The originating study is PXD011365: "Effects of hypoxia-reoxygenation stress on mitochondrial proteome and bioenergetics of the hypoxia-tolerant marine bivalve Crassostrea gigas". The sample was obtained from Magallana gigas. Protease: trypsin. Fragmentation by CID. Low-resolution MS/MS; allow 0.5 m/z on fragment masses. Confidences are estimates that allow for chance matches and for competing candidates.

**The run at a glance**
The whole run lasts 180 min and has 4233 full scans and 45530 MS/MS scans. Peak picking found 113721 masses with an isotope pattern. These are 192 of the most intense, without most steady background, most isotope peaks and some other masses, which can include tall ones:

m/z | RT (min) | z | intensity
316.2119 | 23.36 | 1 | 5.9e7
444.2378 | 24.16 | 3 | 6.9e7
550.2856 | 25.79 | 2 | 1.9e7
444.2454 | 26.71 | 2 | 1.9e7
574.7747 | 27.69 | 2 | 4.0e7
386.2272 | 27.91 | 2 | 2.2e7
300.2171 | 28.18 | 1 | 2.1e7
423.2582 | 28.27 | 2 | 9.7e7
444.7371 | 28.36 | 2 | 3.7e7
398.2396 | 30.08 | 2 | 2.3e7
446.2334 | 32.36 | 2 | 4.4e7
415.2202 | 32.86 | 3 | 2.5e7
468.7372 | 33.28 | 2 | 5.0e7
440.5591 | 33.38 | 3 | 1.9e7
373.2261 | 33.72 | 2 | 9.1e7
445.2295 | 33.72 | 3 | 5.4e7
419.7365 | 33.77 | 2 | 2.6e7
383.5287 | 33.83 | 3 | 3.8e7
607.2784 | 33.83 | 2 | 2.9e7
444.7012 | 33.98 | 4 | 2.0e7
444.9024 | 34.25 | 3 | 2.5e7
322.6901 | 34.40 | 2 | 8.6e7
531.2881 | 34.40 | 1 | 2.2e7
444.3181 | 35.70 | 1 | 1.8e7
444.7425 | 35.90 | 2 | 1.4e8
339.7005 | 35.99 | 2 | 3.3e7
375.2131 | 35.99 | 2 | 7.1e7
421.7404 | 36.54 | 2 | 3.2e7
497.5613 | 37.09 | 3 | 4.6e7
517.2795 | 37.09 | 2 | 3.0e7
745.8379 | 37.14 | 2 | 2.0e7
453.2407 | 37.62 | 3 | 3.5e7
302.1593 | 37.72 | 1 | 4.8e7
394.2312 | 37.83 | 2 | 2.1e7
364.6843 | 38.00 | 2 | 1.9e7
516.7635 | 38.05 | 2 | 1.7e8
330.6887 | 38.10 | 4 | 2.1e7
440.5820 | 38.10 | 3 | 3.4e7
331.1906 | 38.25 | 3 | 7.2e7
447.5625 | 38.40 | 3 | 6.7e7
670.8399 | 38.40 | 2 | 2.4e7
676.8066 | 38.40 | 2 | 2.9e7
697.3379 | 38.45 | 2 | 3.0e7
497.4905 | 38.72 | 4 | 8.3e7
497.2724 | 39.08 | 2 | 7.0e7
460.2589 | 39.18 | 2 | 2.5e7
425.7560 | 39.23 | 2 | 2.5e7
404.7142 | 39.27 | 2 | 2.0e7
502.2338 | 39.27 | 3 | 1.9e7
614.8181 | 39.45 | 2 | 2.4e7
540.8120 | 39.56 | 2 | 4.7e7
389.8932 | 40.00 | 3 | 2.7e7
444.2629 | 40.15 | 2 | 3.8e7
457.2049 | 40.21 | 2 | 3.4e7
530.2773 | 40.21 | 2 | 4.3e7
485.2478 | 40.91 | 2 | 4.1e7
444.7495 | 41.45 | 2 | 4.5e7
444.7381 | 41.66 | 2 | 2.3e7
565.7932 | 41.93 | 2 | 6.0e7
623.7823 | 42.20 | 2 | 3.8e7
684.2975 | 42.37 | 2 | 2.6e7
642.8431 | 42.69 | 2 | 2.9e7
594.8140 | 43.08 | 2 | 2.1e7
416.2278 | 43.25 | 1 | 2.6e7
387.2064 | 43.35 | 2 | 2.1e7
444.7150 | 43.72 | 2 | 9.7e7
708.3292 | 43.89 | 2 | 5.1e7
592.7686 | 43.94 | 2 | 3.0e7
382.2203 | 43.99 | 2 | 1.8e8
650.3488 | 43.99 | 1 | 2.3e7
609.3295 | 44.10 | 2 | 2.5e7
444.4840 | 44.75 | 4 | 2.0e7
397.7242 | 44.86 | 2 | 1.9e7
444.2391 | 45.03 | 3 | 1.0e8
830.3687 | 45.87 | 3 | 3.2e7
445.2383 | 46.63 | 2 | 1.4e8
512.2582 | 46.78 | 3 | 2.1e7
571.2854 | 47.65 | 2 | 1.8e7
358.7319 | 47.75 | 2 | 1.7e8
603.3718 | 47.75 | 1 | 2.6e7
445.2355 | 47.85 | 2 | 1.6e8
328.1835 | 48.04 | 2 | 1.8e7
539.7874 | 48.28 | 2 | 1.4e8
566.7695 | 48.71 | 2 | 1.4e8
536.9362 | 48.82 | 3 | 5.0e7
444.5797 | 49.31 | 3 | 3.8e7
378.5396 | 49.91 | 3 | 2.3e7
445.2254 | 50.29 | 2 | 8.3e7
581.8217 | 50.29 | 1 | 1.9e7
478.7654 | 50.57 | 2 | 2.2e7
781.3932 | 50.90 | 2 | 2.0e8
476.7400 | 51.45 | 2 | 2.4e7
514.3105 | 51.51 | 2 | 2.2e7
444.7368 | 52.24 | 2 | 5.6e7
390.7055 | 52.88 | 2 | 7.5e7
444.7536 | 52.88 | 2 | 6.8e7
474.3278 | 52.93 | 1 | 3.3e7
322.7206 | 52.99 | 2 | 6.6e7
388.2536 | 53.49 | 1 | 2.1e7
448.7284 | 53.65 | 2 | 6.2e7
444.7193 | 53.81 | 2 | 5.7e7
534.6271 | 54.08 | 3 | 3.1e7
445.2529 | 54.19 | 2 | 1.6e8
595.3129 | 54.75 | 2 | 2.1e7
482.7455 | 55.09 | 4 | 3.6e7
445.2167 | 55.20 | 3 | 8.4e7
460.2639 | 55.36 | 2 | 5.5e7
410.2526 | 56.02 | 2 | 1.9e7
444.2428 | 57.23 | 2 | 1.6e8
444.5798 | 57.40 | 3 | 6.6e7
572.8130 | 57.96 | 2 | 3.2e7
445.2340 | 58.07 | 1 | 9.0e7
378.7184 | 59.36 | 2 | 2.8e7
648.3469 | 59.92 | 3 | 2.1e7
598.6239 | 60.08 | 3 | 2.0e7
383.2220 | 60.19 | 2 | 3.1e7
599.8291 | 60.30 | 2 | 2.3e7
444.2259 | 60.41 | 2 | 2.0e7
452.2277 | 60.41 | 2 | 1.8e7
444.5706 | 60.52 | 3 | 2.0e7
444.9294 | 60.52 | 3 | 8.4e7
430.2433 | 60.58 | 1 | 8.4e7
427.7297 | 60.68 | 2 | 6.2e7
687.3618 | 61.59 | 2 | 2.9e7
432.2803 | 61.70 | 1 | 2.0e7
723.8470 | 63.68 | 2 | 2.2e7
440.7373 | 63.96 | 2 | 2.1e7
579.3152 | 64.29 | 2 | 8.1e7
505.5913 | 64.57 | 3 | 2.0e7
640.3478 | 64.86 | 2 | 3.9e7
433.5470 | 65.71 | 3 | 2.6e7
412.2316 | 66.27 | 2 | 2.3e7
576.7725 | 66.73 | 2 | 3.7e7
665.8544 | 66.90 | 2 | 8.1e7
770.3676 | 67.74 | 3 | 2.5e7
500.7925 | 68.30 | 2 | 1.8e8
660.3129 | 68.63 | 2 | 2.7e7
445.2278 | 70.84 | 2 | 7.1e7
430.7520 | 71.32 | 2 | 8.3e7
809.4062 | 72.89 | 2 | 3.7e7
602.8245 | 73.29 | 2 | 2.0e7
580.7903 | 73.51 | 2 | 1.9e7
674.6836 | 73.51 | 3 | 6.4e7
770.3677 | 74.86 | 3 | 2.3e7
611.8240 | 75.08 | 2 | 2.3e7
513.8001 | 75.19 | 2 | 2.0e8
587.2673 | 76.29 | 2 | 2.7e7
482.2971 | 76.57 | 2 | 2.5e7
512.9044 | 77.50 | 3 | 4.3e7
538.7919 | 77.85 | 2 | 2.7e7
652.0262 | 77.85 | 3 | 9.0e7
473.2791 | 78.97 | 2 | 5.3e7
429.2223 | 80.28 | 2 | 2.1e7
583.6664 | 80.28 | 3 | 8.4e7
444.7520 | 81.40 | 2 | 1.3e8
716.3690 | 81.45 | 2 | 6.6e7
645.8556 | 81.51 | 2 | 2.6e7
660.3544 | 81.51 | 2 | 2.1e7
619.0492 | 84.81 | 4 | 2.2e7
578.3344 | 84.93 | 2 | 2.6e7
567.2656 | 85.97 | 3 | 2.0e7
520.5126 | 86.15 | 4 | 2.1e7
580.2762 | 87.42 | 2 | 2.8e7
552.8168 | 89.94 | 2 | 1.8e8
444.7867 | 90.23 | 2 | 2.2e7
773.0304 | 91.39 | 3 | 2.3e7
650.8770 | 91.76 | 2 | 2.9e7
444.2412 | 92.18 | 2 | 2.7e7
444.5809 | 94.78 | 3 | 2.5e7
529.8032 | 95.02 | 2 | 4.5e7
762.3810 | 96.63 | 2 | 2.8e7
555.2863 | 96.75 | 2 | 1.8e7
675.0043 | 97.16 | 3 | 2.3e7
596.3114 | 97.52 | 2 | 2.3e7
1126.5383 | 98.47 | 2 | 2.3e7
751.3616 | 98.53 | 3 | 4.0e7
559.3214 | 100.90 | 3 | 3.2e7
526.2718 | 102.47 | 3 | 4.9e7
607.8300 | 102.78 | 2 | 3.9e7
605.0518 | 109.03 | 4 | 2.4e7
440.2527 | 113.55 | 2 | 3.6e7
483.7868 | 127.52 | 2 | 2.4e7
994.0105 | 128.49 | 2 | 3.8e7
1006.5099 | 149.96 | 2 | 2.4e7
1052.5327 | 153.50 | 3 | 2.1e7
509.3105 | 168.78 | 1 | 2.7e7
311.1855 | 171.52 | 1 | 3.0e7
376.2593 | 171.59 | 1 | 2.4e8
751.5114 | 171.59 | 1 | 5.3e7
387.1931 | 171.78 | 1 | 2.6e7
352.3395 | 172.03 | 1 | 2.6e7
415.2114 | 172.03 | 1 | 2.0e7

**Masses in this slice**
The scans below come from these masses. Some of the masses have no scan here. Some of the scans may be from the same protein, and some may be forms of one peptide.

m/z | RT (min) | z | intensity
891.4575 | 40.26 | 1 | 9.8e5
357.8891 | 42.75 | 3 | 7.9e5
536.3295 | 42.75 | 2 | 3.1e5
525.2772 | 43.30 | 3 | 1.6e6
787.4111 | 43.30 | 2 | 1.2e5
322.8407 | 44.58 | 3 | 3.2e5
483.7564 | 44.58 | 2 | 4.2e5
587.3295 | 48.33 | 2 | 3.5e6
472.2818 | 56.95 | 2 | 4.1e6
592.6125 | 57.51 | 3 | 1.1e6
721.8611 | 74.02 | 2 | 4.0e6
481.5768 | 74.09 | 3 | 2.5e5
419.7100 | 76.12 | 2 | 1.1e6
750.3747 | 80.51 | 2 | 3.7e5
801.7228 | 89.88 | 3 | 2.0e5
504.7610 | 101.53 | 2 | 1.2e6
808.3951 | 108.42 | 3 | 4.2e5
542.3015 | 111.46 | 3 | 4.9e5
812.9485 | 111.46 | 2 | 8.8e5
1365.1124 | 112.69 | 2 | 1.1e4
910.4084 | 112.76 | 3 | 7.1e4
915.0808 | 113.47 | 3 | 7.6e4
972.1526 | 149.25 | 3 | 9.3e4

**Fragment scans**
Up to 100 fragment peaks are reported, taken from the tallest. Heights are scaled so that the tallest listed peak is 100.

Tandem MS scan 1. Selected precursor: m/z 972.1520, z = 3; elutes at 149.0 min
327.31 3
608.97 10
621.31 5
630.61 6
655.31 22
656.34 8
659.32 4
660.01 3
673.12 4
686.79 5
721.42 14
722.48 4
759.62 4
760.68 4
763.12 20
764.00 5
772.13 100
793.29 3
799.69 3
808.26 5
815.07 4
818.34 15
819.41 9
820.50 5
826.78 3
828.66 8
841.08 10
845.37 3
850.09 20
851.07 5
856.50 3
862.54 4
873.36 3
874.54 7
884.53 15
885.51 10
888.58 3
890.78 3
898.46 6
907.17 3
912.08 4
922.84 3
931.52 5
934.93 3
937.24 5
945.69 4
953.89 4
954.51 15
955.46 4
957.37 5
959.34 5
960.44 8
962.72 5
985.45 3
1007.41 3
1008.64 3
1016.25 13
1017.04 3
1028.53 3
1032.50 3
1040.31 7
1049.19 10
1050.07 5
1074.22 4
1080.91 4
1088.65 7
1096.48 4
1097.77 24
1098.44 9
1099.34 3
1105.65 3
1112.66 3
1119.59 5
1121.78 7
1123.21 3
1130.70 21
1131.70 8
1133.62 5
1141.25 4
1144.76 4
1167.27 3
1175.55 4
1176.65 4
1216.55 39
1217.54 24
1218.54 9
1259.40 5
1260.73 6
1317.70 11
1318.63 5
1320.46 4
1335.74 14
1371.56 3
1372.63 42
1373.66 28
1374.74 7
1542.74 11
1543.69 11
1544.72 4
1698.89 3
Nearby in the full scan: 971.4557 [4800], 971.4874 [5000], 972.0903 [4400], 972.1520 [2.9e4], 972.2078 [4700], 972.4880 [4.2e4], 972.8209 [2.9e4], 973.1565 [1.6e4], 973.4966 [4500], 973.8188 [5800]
Identified fragments:
655.31,y5
818.34,y6 +Y
931.52,y7 +L
1032.50,y8 +T
1119.59,y9 +S
1216.55,y10 +P
608.97,y10^2
1317.70,y11 +T
659.32,y11^2
1542.74,y13 +PQ
772.13,y13^2
828.66,y14^2 +L
1016.25,y17^2 +PDY
1097.77,y18^2 +Y
1175.55,y20^2 +GV
721.42,b8
884.53,b9 +Y
1096.48,b11 +PD
1372.63,b13 +YL
1698.89,b16 +PQT
850.09,b16^2
898.46,b17^2 +P
1049.19,b20^2 +STL
1130.70,b21^2 +Y
1260.73,b23^2 +PY
841.08,b16-H2O^2
856.50,a9
656.34,y5 iso1
722.48,b8 iso1
819.41,y6 iso1
885.51,b9 iso1
1217.54,y10 iso1
1318.63,y11 iso1
1373.66,b13 iso1
1543.69,y13 iso1
Proposed peptide: VGHSALGVYPDYLPQTPSTLYPYGYR
Reliability: very strong
Source protein: MAM and LDL-receptor class A domain-containing protein 1 (A0A8W8NNU4, Magallana gigas)

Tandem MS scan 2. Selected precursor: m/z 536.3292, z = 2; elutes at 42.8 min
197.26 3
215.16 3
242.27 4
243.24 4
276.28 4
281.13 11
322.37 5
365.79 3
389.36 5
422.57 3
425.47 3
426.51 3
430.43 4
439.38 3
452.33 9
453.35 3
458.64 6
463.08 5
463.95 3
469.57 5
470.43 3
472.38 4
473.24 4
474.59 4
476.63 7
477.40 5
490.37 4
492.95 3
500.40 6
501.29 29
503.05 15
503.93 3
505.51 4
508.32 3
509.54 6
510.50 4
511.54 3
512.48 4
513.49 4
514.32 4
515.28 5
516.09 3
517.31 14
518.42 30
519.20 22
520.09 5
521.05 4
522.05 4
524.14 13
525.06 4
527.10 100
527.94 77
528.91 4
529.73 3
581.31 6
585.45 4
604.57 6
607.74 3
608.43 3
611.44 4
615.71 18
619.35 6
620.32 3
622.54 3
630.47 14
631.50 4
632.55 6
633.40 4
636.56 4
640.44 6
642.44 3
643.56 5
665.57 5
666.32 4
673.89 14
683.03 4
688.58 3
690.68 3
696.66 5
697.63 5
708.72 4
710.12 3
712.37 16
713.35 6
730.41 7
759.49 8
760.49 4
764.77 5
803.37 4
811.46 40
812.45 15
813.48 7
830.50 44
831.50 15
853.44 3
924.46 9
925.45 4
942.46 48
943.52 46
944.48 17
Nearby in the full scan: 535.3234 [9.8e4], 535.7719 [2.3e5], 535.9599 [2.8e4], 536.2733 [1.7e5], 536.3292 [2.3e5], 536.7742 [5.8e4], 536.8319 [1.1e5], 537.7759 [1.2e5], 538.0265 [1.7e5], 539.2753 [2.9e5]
Identified fragments:
276.28,y2 +TR
389.36,y3 +L
517.31,y4 +Q
630.47,y5 +I
759.49,y6 +E
830.50,y7 +A
242.27,b2 +KI
527.10,precursor-H2O^2
631.50,y5 iso1
760.49,y6 iso1
831.50,y7 iso1
Proposed peptide: KIAEIQLTR
Reliability: very strong
Source protein: NAD(P)H oxidase (H2O2-forming) (A0A8W8MSM9, Magallana gigas)

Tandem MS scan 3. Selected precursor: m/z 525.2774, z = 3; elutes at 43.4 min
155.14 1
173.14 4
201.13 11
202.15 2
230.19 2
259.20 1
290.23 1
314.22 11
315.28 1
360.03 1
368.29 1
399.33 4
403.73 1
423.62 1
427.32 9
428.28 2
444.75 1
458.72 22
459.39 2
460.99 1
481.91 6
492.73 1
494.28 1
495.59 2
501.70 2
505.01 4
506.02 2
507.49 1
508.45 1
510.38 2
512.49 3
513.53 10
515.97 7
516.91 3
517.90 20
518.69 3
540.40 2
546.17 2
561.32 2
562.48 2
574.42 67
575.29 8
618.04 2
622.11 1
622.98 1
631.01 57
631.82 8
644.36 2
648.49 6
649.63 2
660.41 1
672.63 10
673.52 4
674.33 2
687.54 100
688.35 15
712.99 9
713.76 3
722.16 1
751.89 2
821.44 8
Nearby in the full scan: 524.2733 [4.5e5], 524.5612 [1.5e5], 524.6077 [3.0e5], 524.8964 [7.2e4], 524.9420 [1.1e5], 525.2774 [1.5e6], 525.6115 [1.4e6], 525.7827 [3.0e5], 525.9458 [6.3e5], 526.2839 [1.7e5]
Identified fragments:
648.49,y5
517.90,y9^2
574.42,y10^2 +L
631.01,y11^2 +I
687.54,y12^2 +L
458.72,y12^3
201.13,b2 +AE
314.22,b3 +L
427.32,b4 +I
540.40,b5 +L
821.44,b8-H2O
173.14,a2
399.33,a4
428.28,b4 iso1
649.63,y5 iso1
Proposed peptide: AELILNNASTKEDR
Reliability: very strong
Source protein: NAD(P)H oxidase (H2O2-forming) (A0A8W8MSM9, Magallana gigas)

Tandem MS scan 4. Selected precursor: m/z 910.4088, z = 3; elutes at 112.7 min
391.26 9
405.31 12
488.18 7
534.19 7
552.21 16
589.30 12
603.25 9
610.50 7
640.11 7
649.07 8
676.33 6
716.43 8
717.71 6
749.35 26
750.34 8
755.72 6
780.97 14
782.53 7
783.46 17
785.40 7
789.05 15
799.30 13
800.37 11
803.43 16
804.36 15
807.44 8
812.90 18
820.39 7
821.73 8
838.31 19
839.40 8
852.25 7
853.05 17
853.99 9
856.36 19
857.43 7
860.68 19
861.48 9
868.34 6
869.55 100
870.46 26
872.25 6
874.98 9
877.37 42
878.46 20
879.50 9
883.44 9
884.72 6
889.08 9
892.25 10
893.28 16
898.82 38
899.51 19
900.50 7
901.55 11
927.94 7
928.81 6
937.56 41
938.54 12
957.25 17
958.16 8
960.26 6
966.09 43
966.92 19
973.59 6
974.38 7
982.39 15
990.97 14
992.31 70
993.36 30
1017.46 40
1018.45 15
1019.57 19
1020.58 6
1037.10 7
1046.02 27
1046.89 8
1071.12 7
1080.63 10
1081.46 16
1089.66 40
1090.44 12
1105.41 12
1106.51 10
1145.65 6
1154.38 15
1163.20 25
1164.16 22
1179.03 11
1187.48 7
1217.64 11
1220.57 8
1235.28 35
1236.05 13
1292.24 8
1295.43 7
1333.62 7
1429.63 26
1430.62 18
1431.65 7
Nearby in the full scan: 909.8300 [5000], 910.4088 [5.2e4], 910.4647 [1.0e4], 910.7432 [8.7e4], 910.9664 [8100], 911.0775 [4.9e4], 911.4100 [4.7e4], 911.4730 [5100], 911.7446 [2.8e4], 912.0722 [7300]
Identified fragments:
488.18,y4
589.30,y5 +T
749.35,y6 +C[Carbamidomethyl]
820.39,y7 +A
877.37,y8 +G
992.31,y9 +D
1105.41,y10 +L
1333.62,y12 +NN
717.71,y13^2 +T
783.46,y14^2 +M
889.08,y16^2 +PN
937.56,y17^2 +P
966.09,y18^2 +G
1046.02,y19^2 +C[Carbamidomethyl]
1089.66,y20^2 +S
1163.20,y21^2 +F
405.31,b4
552.21,b5 +F
799.30,b7 +SC[Carbamidomethyl]
856.36,b8 +G
1295.43,b12
755.72,b14^2 +TN
812.90,b15^2 +N
869.55,b16^2 +L
990.97,b19^2 +DGA
1071.12,b20^2 +C[Carbamidomethyl]
1235.28,b23^2 +TNL
1292.24,b24^2 +N
974.38,y9-H2O
534.19,b5-H2O
838.31,b8-H2O
750.34,y6 iso1
839.40,b8-H2O iso1
857.43,b8 iso1
878.46,y8 iso1
993.36,y9 iso1
1106.51,y10 iso1
Proposed peptide: TFGVFSC[Carbamidomethyl]GPPNMTNNLDGAC[Carbamidomethyl]TNLNK
Reliability: very strong
Source protein: NAD(P)H oxidase (H2O2-forming) (A0A8W8MSM9, Magallana gigas)

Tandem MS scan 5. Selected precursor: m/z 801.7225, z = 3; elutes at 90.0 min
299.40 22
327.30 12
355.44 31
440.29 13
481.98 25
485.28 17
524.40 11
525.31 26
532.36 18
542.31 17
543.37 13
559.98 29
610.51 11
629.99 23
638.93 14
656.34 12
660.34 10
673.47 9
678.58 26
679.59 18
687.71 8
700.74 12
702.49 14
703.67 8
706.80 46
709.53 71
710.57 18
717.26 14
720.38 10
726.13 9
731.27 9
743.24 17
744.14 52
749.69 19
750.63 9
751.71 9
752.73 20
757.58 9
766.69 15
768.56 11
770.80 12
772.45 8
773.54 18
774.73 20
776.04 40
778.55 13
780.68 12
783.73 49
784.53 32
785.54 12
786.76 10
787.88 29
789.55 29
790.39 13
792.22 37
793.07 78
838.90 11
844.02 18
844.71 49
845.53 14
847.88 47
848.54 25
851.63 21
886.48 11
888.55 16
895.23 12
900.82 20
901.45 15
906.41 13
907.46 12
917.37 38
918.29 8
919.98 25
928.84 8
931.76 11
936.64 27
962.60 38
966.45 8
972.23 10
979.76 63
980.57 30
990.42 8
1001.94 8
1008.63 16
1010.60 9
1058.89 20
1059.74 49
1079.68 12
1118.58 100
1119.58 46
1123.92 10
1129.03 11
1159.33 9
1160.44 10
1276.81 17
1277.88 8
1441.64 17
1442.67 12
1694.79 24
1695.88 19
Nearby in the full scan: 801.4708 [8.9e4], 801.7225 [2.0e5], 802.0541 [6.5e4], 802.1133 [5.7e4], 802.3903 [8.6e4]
Identified fragments:
709.53,y6
355.44,y6^2
962.60,y9 +PGV
481.98,y9^2
744.14,y14^2
660.34,b6
917.37,b8 +EQ
1441.64,b13
1694.79,b16 +PGV
847.88,b16^2
1058.89,b20^2
789.55,b15-H2O^2 or b7
710.57,y6 iso1
918.29,b8 iso1
1442.67,b13 iso1
1695.88,b16 iso1
Proposed peptide: GTDDPC[Propionamide]EQPAQLDPGVPPQVIR
Reliability: very weak
Source protein: NAD(P)H oxidase (H2O2-forming) (A0A8W8MSM9, Magallana gigas), if the peptide is right

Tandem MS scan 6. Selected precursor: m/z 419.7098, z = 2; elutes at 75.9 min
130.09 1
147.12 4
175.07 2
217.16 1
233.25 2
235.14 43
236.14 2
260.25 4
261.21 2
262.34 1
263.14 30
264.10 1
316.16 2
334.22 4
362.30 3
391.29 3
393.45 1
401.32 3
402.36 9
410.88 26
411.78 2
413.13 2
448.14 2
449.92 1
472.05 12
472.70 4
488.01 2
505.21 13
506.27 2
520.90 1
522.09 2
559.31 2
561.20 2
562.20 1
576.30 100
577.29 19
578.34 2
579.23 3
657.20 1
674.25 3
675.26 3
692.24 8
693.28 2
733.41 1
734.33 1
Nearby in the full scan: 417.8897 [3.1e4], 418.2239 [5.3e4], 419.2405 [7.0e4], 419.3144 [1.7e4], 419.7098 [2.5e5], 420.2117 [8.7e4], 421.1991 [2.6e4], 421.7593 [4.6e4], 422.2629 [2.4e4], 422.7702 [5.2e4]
Identified fragments:
147.12,y1 +K
260.25,y2 +I
391.29,y3 +M
505.21,y4 +N
576.30,y5 +A
362.30,y6^2 +F
263.14,b2 +DF
334.22,b3 +A
579.23,b5 +NM
692.24,b6 +I
559.31,y5-NH3
674.25,b6-H2O
675.26,b6-NH3
235.14,a2
410.88,precursor-H2O^2
506.27,y4 iso1
577.29,y5 iso1
693.28,b6 iso1
Proposed peptide: DFANMIK
Reliability: very strong
Source protein: NAD(P)H oxidase (H2O2-forming) (A0A8W8MSM9, Magallana gigas)

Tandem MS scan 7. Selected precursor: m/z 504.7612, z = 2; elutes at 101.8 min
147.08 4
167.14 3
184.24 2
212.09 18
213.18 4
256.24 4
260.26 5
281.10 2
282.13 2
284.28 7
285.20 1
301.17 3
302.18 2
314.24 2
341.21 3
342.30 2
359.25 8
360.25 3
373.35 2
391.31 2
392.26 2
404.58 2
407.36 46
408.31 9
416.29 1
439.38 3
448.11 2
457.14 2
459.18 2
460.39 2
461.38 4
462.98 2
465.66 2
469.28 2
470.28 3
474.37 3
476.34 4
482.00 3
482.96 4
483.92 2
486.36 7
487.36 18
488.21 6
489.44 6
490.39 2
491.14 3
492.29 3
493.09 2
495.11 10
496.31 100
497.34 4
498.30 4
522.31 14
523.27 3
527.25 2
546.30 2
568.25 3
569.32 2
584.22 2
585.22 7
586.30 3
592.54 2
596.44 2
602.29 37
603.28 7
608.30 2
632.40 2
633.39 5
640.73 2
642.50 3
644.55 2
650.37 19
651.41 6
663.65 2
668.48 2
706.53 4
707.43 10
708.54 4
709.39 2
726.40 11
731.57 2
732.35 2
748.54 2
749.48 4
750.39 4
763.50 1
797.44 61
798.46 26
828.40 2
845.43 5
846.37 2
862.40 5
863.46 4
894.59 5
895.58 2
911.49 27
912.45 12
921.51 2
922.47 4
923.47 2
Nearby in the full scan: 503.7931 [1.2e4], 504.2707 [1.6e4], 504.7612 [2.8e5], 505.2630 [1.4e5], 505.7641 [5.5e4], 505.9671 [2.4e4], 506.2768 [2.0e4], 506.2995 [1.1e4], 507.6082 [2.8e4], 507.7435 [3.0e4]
Identified fragments:
147.08,y1 +K
260.26,y2 +L
407.36,y3 +F
522.31,y4 +D
650.37,y5 +Q
797.44,y6 +F
911.49,y7 +N
212.09,b2 +PN
359.25,b3 +F
487.36,b4 +Q
602.29,b5 +D
749.48,b6 +F
862.40,b7 +L
633.39,y5-NH3
341.21,b3-H2O
470.28,b4-NH3
585.22,b5-NH3
732.35,b6-NH3
845.43,b7-NH3
408.31,y3 iso1
488.21,b4 iso1
523.27,y4 iso1
586.30,b5-NH3 iso1
603.28,b5 iso1
651.41,y5 iso1
798.46,y6 iso1
846.37,b7-NH3 iso1
912.45,y7 iso1
Proposed peptide: PNFQDFLK
Reliability: very strong
Source protein: NAD(P)H oxidase (H2O2-forming) (A0A8W8MSM9, Magallana gigas)

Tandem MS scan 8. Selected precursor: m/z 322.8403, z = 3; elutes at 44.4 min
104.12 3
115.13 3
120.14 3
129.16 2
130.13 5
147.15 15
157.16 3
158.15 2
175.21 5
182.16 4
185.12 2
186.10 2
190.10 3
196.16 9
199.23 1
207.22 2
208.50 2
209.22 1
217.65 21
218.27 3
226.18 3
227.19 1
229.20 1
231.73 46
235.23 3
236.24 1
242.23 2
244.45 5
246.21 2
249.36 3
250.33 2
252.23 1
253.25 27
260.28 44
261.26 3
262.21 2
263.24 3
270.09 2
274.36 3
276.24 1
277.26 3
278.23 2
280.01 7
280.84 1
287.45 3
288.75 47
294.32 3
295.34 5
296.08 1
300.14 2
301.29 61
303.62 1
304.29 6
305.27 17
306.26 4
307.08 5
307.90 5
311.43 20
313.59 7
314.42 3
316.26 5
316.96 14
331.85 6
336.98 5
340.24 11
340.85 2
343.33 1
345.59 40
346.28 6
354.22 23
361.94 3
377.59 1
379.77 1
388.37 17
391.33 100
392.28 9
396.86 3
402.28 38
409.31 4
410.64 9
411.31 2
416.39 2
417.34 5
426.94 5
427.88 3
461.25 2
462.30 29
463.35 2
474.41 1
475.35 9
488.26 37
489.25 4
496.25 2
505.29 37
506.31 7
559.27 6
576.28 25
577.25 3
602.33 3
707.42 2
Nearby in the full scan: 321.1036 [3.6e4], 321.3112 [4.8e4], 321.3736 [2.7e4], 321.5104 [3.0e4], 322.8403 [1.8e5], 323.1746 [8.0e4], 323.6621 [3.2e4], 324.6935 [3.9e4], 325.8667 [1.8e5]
Against scan 6, this peptide measures about 128.09 Da heavier. The peaks in common include that scan's y1, y2, y3 and y4. Shifted by that mass: scan 6's b3 to 462.30 (b4 here), b5 to 707.42 (b6 here).
Identified fragments:
147.15,y1 +K
260.28,y2 +I
391.33,y3 +M
505.29,y4 +N
253.25,y4^2
462.30,b4
231.73,b4^2
707.42,b6 +NM
354.22,b6^2
129.16,y1-H2O
226.18,b2-H2O
196.16,b3^2 or y3^2
288.75,y5^2 or b5^2
410.64,b7^2 or y7-H2O^2
576.28,b5 or y5
316.96,precursor-H2O^3
104.12,imm. M
120.14,imm. F
392.28,y3 iso1
463.35,b4 iso1
506.31,y4 iso1
Proposed peptide: KDFANMIK
Reliability: very strong
Source protein: NAD(P)H oxidase (H2O2-forming) (A0A8W8MSM9, Magallana gigas)

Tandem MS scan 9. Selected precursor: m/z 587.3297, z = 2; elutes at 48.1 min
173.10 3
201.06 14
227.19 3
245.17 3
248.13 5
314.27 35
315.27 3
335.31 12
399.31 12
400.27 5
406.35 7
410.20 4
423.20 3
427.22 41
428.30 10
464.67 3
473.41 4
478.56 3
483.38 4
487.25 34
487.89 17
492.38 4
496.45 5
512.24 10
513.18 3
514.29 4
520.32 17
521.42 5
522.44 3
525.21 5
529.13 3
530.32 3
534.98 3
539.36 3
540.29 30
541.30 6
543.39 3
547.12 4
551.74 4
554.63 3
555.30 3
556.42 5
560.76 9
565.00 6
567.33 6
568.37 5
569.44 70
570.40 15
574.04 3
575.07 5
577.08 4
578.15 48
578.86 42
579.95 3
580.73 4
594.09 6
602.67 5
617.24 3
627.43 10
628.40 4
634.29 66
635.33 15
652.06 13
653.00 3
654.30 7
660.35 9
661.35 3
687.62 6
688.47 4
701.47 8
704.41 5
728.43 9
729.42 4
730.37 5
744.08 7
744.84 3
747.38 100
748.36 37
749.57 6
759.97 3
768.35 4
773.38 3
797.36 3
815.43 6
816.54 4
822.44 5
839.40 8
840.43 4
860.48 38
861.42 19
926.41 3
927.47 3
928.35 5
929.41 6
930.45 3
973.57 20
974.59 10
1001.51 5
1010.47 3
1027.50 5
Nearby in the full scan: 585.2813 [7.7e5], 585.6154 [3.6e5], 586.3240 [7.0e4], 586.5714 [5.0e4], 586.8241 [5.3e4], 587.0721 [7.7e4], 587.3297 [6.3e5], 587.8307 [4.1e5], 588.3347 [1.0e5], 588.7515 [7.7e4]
Relative to scan 3, this peptide measures about 400.17 Da lighter. The peaks in common include that scan's b2, b3, b4 and b5. Shifted by that mass, divided by the ion's charge: scan 3's y5 to 248.13 (y2 here), y12^2 to 487.25 (y9^2 here).
Identified fragments:
248.13,y2 +TK
335.31,y3 +S
406.35,y4 +A
520.32,y5 +N
634.29,y6 +N
747.38,y7 +L
860.48,y8 +I
973.57,y9 +L
487.25,y9^2
201.06,b2 +AE
314.27,b3 +L
427.22,b4 +I
540.29,b5 +L
654.30,b6 +N
768.35,b7 +N
839.40,b8 +A
926.41,b9 +S
1027.50,b10 +T
617.24,y6-NH3
730.37,y7-NH3
822.44,b8-NH3
1010.47,b10-NH3
173.10,a2
399.31,a4
578.15,precursor-H2O^2
428.30,b4 iso1
521.42,y5 iso1
541.30,b5 iso1
635.33,y6 iso1
748.36,y7 iso1
840.43,b8 iso1
861.42,y8 iso1
974.59,y9 iso1
Proposed peptide: AELILNNASTK
Reliability: very strong
Source protein: NAD(P)H oxidase (H2O2-forming) (A0A8W8MSM9, Magallana gigas)

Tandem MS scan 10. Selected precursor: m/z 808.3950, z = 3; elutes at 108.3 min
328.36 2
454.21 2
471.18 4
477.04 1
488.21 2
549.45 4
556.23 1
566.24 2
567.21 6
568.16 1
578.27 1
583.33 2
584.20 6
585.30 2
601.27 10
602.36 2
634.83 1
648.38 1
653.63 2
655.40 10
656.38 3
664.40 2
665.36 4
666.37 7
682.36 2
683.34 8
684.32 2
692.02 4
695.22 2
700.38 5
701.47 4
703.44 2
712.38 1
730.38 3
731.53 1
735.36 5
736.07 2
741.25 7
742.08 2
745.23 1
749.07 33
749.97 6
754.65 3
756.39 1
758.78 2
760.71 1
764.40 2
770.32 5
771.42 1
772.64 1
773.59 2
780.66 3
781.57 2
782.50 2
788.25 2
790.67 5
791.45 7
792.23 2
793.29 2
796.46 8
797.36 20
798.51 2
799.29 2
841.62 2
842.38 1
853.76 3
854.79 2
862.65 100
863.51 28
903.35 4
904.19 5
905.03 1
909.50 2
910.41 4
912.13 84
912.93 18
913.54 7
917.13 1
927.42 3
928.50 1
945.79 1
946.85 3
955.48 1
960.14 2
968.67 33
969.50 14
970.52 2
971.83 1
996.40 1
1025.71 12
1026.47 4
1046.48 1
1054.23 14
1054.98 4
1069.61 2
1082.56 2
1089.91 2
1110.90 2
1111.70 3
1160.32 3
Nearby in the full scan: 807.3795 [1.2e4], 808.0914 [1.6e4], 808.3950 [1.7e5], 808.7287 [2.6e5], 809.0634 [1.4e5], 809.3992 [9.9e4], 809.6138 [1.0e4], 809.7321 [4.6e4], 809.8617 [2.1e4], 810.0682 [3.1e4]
Identified fragments:
655.40,y5
692.02,y12^2
749.07,y13^2 +N
862.65,y15^2 +NI
912.13,y16^2 +V
968.67,y17^2 +L
1025.71,y18^2 +N
1054.23,y19^2 +G
488.21,b5
601.27,b6 +L
700.38,b7 +V
927.42,b9 +NI
471.18,b5-NH3
583.33,b6-H2O
584.20,b6-NH3
682.36,b7-H2O
797.36,b8-NH3
910.41,b9-NH3
796.46,b8-H2O or y14-H2O^2
585.30,b6-NH3 iso1
602.36,b6 iso1
656.38,y5 iso1
798.51,b8-NH3 iso1
928.50,b9 iso1
Proposed peptide: DSNGNLVNINNADIQADPFVHR
Reliability: very strong
Source protein: NAD(P)H oxidase (H2O2-forming) (A0A8W8MSM9, Magallana gigas)

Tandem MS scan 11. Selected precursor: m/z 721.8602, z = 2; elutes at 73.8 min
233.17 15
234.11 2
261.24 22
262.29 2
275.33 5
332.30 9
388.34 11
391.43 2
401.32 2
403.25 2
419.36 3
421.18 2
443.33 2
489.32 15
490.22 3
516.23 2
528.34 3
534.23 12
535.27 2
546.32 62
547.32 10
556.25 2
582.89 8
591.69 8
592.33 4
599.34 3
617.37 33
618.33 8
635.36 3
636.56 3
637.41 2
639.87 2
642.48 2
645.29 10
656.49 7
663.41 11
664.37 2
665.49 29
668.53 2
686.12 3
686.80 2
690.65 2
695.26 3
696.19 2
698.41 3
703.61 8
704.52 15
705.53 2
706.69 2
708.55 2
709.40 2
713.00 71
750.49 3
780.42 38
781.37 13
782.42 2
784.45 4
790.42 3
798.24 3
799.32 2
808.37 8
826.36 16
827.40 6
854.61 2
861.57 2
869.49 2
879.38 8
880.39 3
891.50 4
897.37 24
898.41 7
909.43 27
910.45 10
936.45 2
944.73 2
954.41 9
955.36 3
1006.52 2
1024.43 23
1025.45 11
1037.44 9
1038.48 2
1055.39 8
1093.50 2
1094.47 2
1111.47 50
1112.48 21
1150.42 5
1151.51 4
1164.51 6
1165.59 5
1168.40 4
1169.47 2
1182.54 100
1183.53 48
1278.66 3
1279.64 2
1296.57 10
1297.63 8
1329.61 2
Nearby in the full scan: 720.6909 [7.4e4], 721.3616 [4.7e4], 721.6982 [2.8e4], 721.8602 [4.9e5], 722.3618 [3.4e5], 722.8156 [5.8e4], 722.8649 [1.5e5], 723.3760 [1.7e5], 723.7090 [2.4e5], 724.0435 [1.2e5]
Identified fragments:
388.34,y3 +LQK
489.32,y4 +T
546.32,y5 +G
617.37,y6 +A
780.42,y7 +Y
909.43,y8 +E
1024.43,y9 +D
1111.47,y10 +S
1182.54,y11 +A
1329.61,y12 +F
665.49,y12^2
261.24,b2 +IF
332.30,b3 +A
419.36,b4 +S
534.23,b5 +D
663.41,b6 +E
826.36,b7 +Y
897.37,b8 +A
954.41,b9 +G
1055.39,b10 +T
1168.40,b11 +L
1296.57,b12 +Q
528.34,y5-H2O
599.34,y6-H2O
891.50,y8-H2O
1006.52,y9-H2O
1093.50,y10-H2O
1164.51,y11-H2O
516.23,b5-H2O
645.29,b6-H2O
808.37,b7-H2O
879.38,b8-H2O
936.45,b9-H2O
1037.44,b10-H2O
1278.66,b12-H2O
233.17,a2
713.00,precursor-H2O^2
490.22,y4 iso1
535.27,b5 iso1
547.32,y5 iso1
618.33,y6 iso1
664.37,b6 iso1
781.37,y7 iso1
827.40,b7 iso1
880.39,b8-H2O iso1
898.41,b8 iso1
910.45,y8 iso1
955.36,b9 iso1
1025.45,y9 iso1
1038.48,b10-H2O iso1
1112.48,y10 iso1
1169.47,b11 iso1
1183.53,y11 iso1
1297.63,b12 iso1
Proposed peptide: IFASDEYAGTLQK
Reliability: very strong
Source protein: NAD(P)H oxidase (H2O2-forming) (A0A8W8MSM9, Magallana gigas)

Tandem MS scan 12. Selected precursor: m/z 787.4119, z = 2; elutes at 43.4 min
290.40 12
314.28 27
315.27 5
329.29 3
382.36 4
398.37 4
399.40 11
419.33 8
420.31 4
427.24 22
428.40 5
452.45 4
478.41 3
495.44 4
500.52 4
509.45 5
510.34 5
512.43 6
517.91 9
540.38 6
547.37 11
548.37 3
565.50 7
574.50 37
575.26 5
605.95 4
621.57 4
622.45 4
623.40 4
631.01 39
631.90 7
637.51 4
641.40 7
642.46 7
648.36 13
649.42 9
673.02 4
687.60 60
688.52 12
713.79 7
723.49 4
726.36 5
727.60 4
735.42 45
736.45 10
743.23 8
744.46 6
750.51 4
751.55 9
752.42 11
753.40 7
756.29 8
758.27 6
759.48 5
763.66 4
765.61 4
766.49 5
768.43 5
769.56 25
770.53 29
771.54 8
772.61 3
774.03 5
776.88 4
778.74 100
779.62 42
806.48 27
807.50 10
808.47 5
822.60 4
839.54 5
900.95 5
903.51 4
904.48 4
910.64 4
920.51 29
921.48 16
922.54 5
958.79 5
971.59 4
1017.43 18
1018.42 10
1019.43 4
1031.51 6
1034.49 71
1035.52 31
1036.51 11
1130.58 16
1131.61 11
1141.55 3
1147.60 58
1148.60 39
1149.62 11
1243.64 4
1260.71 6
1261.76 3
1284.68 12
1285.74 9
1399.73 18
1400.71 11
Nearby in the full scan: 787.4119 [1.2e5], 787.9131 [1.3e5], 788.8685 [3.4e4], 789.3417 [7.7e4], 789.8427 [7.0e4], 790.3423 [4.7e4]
The same neutral mass as scan 3, at another charge and at about the same time. The peaks in common include that scan's b3, b4, b5, y5, y9^2, y10^2, y11^2 and y12^2.
Identified fragments:
419.33,y3 +EDR
547.37,y4 +K
648.36,y5 +T
735.42,y6 +S
806.48,y7 +A
920.51,y8 +N
1034.49,y9 +N
517.91,y9^2
1147.60,y10 +L
574.50,y10^2
1260.71,y11 +I
631.01,y11^2
687.60,y12^2 +L
314.28,b3 +AEL
427.24,b4 +I
540.38,b5 +L
768.43,b7 +NN
839.54,b8 +A
1284.68,b12
1399.73,b13 +D
903.51,y8-NH3
1017.43,y9-NH3
1130.58,y10-NH3
1243.64,y11-NH3
637.51,b6-NH3
750.51,b7-H2O
512.43,a5
778.74,precursor-H2O^2
428.40,b4 iso1
548.37,y4 iso1
736.45,y6 iso1
807.50,y7 iso1
921.48,y8 iso1
1018.42,y9-NH3 iso1
1035.52,y9 iso1
1131.61,y10-NH3 iso1
1148.60,y10 iso1
1261.76,y11 iso1
1285.74,b12 iso1
1400.71,b13 iso1
Proposed peptide: AELILNNASTKEDR
Reliability: very strong
Source protein: NAD(P)H oxidase (H2O2-forming) (A0A8W8MSM9, Magallana gigas)

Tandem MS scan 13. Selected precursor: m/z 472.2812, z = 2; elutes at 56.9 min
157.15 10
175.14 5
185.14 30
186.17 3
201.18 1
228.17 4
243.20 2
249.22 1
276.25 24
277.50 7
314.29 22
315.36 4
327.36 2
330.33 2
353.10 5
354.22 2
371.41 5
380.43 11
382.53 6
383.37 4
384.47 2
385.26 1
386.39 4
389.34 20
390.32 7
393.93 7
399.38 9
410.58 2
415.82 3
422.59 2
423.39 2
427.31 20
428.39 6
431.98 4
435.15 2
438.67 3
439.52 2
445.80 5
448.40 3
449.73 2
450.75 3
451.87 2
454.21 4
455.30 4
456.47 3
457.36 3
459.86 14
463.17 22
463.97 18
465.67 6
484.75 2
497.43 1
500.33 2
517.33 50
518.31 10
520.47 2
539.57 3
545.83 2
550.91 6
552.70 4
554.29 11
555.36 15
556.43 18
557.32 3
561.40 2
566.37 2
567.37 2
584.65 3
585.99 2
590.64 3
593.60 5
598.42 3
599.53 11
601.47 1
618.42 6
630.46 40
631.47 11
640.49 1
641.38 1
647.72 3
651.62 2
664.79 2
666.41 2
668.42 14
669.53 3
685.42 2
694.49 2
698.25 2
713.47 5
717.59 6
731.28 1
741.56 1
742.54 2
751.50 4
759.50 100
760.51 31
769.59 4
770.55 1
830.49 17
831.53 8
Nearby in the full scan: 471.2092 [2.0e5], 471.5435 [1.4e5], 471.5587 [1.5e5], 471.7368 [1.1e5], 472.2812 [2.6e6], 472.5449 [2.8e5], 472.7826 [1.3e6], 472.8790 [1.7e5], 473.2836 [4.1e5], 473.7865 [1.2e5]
Compared with scan 2, the neutral mass is about 128.10 Da lighter. Recurring here: scan 2's y2, y3, y4, y5, y6 and y7.
Identified fragments:
175.14,y1 +R
276.25,y2 +T
389.34,y3 +L
517.33,y4 +Q
630.46,y5 +I
759.50,y6 +E
380.43,y6^2
830.49,y7 +A
185.14,b2 +IA
314.29,b3 +E
427.31,b4 +I
555.36,b5 +Q
668.42,b6 +L
769.59,b7 +T
500.33,y4-NH3
751.50,b7-H2O
157.15,a2 or y1-H2O
463.17,precursor-H2O^2
390.32,y3 iso1
428.39,b4 iso1
518.31,y4 iso1
631.47,y5 iso1
669.53,b6 iso1
760.51,y6 iso1
770.55,b7 iso1
831.53,y7 iso1
Proposed peptide: IAEIQLTR
Reliability: very strong
Source protein: NAD(P)H oxidase (H2O2-forming) (A0A8W8MSM9, Magallana gigas)

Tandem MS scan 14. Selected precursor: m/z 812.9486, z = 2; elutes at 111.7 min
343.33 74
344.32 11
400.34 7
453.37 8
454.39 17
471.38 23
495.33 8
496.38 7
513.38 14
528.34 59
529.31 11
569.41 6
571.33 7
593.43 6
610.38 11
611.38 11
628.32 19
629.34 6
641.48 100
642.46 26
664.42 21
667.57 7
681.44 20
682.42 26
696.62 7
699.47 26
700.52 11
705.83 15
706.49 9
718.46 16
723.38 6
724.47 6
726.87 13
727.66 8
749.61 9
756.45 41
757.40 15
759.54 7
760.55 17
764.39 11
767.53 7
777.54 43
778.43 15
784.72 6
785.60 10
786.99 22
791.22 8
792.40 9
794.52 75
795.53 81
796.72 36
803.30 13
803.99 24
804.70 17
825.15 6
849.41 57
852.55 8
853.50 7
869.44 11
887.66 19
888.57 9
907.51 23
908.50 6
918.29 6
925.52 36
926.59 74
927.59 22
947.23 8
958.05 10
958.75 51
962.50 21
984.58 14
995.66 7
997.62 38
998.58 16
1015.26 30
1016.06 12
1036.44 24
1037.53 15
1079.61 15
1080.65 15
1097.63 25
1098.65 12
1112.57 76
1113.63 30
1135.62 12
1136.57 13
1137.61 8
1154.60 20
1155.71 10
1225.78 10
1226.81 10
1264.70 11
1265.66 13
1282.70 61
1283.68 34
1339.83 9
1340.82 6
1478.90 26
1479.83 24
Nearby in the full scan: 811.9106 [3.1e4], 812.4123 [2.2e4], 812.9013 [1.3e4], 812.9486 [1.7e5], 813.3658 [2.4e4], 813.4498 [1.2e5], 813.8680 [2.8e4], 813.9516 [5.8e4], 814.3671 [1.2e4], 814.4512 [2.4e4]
Identified fragments:
343.33,y3 +PVK
471.38,y4 +Q
528.34,y5 +G
641.48,y6 +I
756.45,y7 +D
926.59,y9 +IG
997.62,y10 +A
1112.57,y11 +D
1225.78,y12 +L
1339.83,y13 +N
777.54,y15^2 +TL
400.34,b4
513.38,b5 +L
628.32,b6 +D
699.47,b7 +A
869.44,b9 +IG
984.58,b10 +D
1097.63,b11 +I
1154.60,b12 +G
1282.70,b13 +Q
1478.90,b15 +PV
453.37,y4-H2O
495.33,b5-H2O
610.38,b6-H2O
611.38,b6-NH3
681.44,b7-H2O
682.42,b7-NH3
794.52,b8-H2O
852.55,b9-NH3
1079.61,b11-H2O
1080.65,b11-NH3
1136.57,b12-H2O
1264.70,b13-H2O
1265.66,b13-NH3
803.99,precursor-H2O^2
529.31,y5 iso1
629.34,b6 iso1
642.46,y6 iso1
700.52,b7 iso1
757.40,y7 iso1
927.59,y9 iso1
998.58,y10 iso1
1098.65,b11 iso1
1113.63,y11 iso1
1155.71,b12 iso1
1226.81,y12 iso1
1283.68,b13 iso1
1340.82,y13 iso1
1479.83,b15 iso1
Proposed peptide: ATLNLDAIGDIGQPVK
Reliability: very strong
Source protein: NAD(P)H oxidase (H2O2-forming) (A0A8W8MSM9, Magallana gigas)

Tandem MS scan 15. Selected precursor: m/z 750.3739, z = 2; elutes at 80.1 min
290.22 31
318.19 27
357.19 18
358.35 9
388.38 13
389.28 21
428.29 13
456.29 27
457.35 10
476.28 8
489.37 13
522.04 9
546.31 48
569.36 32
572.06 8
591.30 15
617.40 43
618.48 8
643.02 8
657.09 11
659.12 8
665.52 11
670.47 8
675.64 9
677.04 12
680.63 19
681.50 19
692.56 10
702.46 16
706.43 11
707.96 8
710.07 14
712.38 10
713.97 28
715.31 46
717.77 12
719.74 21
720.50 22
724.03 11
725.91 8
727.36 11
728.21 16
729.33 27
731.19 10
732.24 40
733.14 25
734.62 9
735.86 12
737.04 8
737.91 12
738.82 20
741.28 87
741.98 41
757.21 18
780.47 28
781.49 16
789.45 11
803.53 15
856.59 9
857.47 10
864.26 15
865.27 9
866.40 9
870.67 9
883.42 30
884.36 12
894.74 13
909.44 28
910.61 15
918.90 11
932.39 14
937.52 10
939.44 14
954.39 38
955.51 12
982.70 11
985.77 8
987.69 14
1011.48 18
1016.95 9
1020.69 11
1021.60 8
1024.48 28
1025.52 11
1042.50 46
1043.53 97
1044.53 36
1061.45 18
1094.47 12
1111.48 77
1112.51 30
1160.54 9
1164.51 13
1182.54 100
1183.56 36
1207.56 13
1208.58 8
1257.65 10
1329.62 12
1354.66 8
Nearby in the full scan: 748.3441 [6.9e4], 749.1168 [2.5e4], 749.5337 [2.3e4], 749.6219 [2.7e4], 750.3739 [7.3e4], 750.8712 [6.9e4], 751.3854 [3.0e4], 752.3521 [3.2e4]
Against scan 11, this peptide measures about 57.03 Da heavier. Recurring here: scan 11's y6, y7, y8, y9, y10, y11, y12 and y12^2. Moved by the same mass: scan 11's b2 to 318.19, b3 to 389.28, b4 to 476.28, b5 to 591.30, b7 to 883.42.
Identified fragments:
388.38,y3 +LQK
489.37,y4 +T
546.31,y5 +G
617.40,y6 +A
780.47,y7 +Y
909.44,y8 +E
1024.48,y9 +D
1111.48,y10 +S
1182.54,y11 +A
1329.62,y12 +F
665.52,y12^2
318.19,b2 +[Carbamidomethyl]-IF
389.28,b3 +A
476.28,b4 +S
591.30,b5 +D
883.42,b7 +EY
954.39,b8 +A
1011.48,b9 +G
1164.51,y11-H2O
1207.56,b11-H2O
290.22,a2
1094.47,b10-H2O or y10-NH3
741.28,precursor-H2O^2
618.48,y6 iso1
781.49,y7 iso1
884.36,b7 iso1
910.61,y8 iso1
955.51,b8 iso1
1025.52,y9 iso1
1183.56,y11 iso1
1208.58,b11-H2O iso1
Proposed peptide: [Carbamidomethyl]-IFASDEYAGTLQK
Reliability: strong
Source protein: NAD(P)H oxidase (H2O2-forming) (A0A8W8MSM9, Magallana gigas)

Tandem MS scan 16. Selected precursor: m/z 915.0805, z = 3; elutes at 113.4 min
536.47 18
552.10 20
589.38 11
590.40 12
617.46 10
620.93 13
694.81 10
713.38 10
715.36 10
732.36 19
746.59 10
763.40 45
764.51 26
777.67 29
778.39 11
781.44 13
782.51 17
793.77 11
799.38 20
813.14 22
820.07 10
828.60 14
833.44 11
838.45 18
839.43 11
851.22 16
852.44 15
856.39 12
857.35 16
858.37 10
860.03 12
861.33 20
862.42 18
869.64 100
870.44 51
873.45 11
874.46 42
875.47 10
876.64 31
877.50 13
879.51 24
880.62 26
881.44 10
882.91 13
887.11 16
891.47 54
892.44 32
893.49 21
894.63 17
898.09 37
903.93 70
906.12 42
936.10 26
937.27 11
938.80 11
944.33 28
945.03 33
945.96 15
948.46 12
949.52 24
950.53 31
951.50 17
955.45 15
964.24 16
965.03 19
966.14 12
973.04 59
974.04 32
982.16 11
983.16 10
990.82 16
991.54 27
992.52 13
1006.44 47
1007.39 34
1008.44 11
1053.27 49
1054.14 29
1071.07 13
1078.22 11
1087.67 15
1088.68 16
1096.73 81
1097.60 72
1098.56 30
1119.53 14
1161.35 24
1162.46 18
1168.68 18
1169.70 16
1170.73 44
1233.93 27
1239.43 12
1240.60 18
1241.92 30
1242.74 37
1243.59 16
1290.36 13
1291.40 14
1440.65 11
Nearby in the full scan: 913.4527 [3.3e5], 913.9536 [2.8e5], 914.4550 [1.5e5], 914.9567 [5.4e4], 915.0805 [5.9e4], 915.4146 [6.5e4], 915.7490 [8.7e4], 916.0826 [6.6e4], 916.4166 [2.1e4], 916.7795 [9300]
Identified fragments:
589.38,y5
763.40,y6 +C[Propionamide]
891.47,y8 +GA
1006.44,y9 +D
1119.53,y10 +L
973.04,y18^2
1053.27,y19^2 +C[Carbamidomethyl]
1096.73,y20^2 +S
799.38,b7
856.39,b8 +G
813.14,b15^2
869.64,b16^2 +L
955.45,b18^2 +DG
1078.22,b20^2 +AC[Propionamide]
1241.92,b23^2 +TNL
873.45,y8-H2O
764.51,y6 iso1
892.44,y8 iso1
1007.39,y9 iso1
Proposed peptide: TFGVFSC[Carbamidomethyl]GPPNMTNNLDGAC[Propionamide]TNLNK
Reliability: weak
Source protein: NAD(P)H oxidase (H2O2-forming) (A0A8W8MSM9, Magallana gigas), if the peptide is right

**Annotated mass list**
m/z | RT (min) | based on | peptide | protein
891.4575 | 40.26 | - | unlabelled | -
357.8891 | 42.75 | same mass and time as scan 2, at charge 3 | KIAEIQLTR | NAD(P)H oxidase (H2O2-forming) (A0A8W8MSM9)
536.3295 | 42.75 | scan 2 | KIAEIQLTR | NAD(P)H oxidase (H2O2-forming) (A0A8W8MSM9)
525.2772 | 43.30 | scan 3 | AELILNNASTKEDR | NAD(P)H oxidase (H2O2-forming) (A0A8W8MSM9)
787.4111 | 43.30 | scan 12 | AELILNNASTKEDR | NAD(P)H oxidase (H2O2-forming) (A0A8W8MSM9)
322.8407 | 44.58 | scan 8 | KDFANMIK | NAD(P)H oxidase (H2O2-forming) (A0A8W8MSM9)
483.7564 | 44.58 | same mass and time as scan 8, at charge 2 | KDFANMIK | NAD(P)H oxidase (H2O2-forming) (A0A8W8MSM9)
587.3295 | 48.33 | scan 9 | AELILNNASTK | NAD(P)H oxidase (H2O2-forming) (A0A8W8MSM9)
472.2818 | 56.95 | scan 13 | IAEIQLTR | NAD(P)H oxidase (H2O2-forming) (A0A8W8MSM9)
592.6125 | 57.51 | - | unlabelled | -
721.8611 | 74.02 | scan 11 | IFASDEYAGTLQK | NAD(P)H oxidase (H2O2-forming) (A0A8W8MSM9)
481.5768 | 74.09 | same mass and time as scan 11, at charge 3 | IFASDEYAGTLQK | NAD(P)H oxidase (H2O2-forming) (A0A8W8MSM9)
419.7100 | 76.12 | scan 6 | DFANMIK | NAD(P)H oxidase (H2O2-forming) (A0A8W8MSM9)
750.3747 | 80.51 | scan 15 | [Carbamidomethyl]-IFASDEYAGTLQK | NAD(P)H oxidase (H2O2-forming) (A0A8W8MSM9)
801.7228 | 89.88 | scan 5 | GTDDPC[Propionamide]EQPAQLDPGVPPQVIR (only a guess) | NAD(P)H oxidase (H2O2-forming) (A0A8W8MSM9), if the peptide is right
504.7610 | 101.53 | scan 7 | PNFQDFLK | NAD(P)H oxidase (H2O2-forming) (A0A8W8MSM9)
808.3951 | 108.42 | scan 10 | DSNGNLVNINNADIQADPFVHR | NAD(P)H oxidase (H2O2-forming) (A0A8W8MSM9)
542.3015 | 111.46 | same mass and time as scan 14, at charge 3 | ATLNLDAIGDIGQPVK | NAD(P)H oxidase (H2O2-forming) (A0A8W8MSM9)
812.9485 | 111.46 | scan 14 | ATLNLDAIGDIGQPVK | NAD(P)H oxidase (H2O2-forming) (A0A8W8MSM9)
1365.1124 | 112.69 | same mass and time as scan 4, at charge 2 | TFGVFSC[Carbamidomethyl]GPPNMTNNLDGAC[Carbamidomethyl]TNLNK | NAD(P)H oxidase (H2O2-forming) (A0A8W8MSM9)
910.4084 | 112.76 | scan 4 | TFGVFSC[Carbamidomethyl]GPPNMTNNLDGAC[Carbamidomethyl]TNLNK | NAD(P)H oxidase (H2O2-forming) (A0A8W8MSM9)
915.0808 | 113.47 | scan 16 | TFGVFSC[Carbamidomethyl]GPPNMTNNLDGAC[Propionamide]TNLNK (only a guess) | NAD(P)H oxidase (H2O2-forming) (A0A8W8MSM9), if the peptide is right
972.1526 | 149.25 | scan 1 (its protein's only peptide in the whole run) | VGHSALGVYPDYLPQTPSTLYPYGYR | MAM and LDL-receptor class A domain-containing protein 1 (A0A8W8NNU4) (rests on one peptide)

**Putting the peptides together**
- Scans 2, 3, 4, 6, 7, 8, 9, 10, 11, 12, 13, 14 and 15: 11 peptides of NAD(P)H oxidase (H2O2-forming) (A0A8W8MSM9, Magallana gigas). These scans cover residues 618-639, 850-863, 899-907, 977-984, 1026-1054, 1572-1579 and 1590-1614 of its 1627 residues. Scans 5 and 16 may belong here too.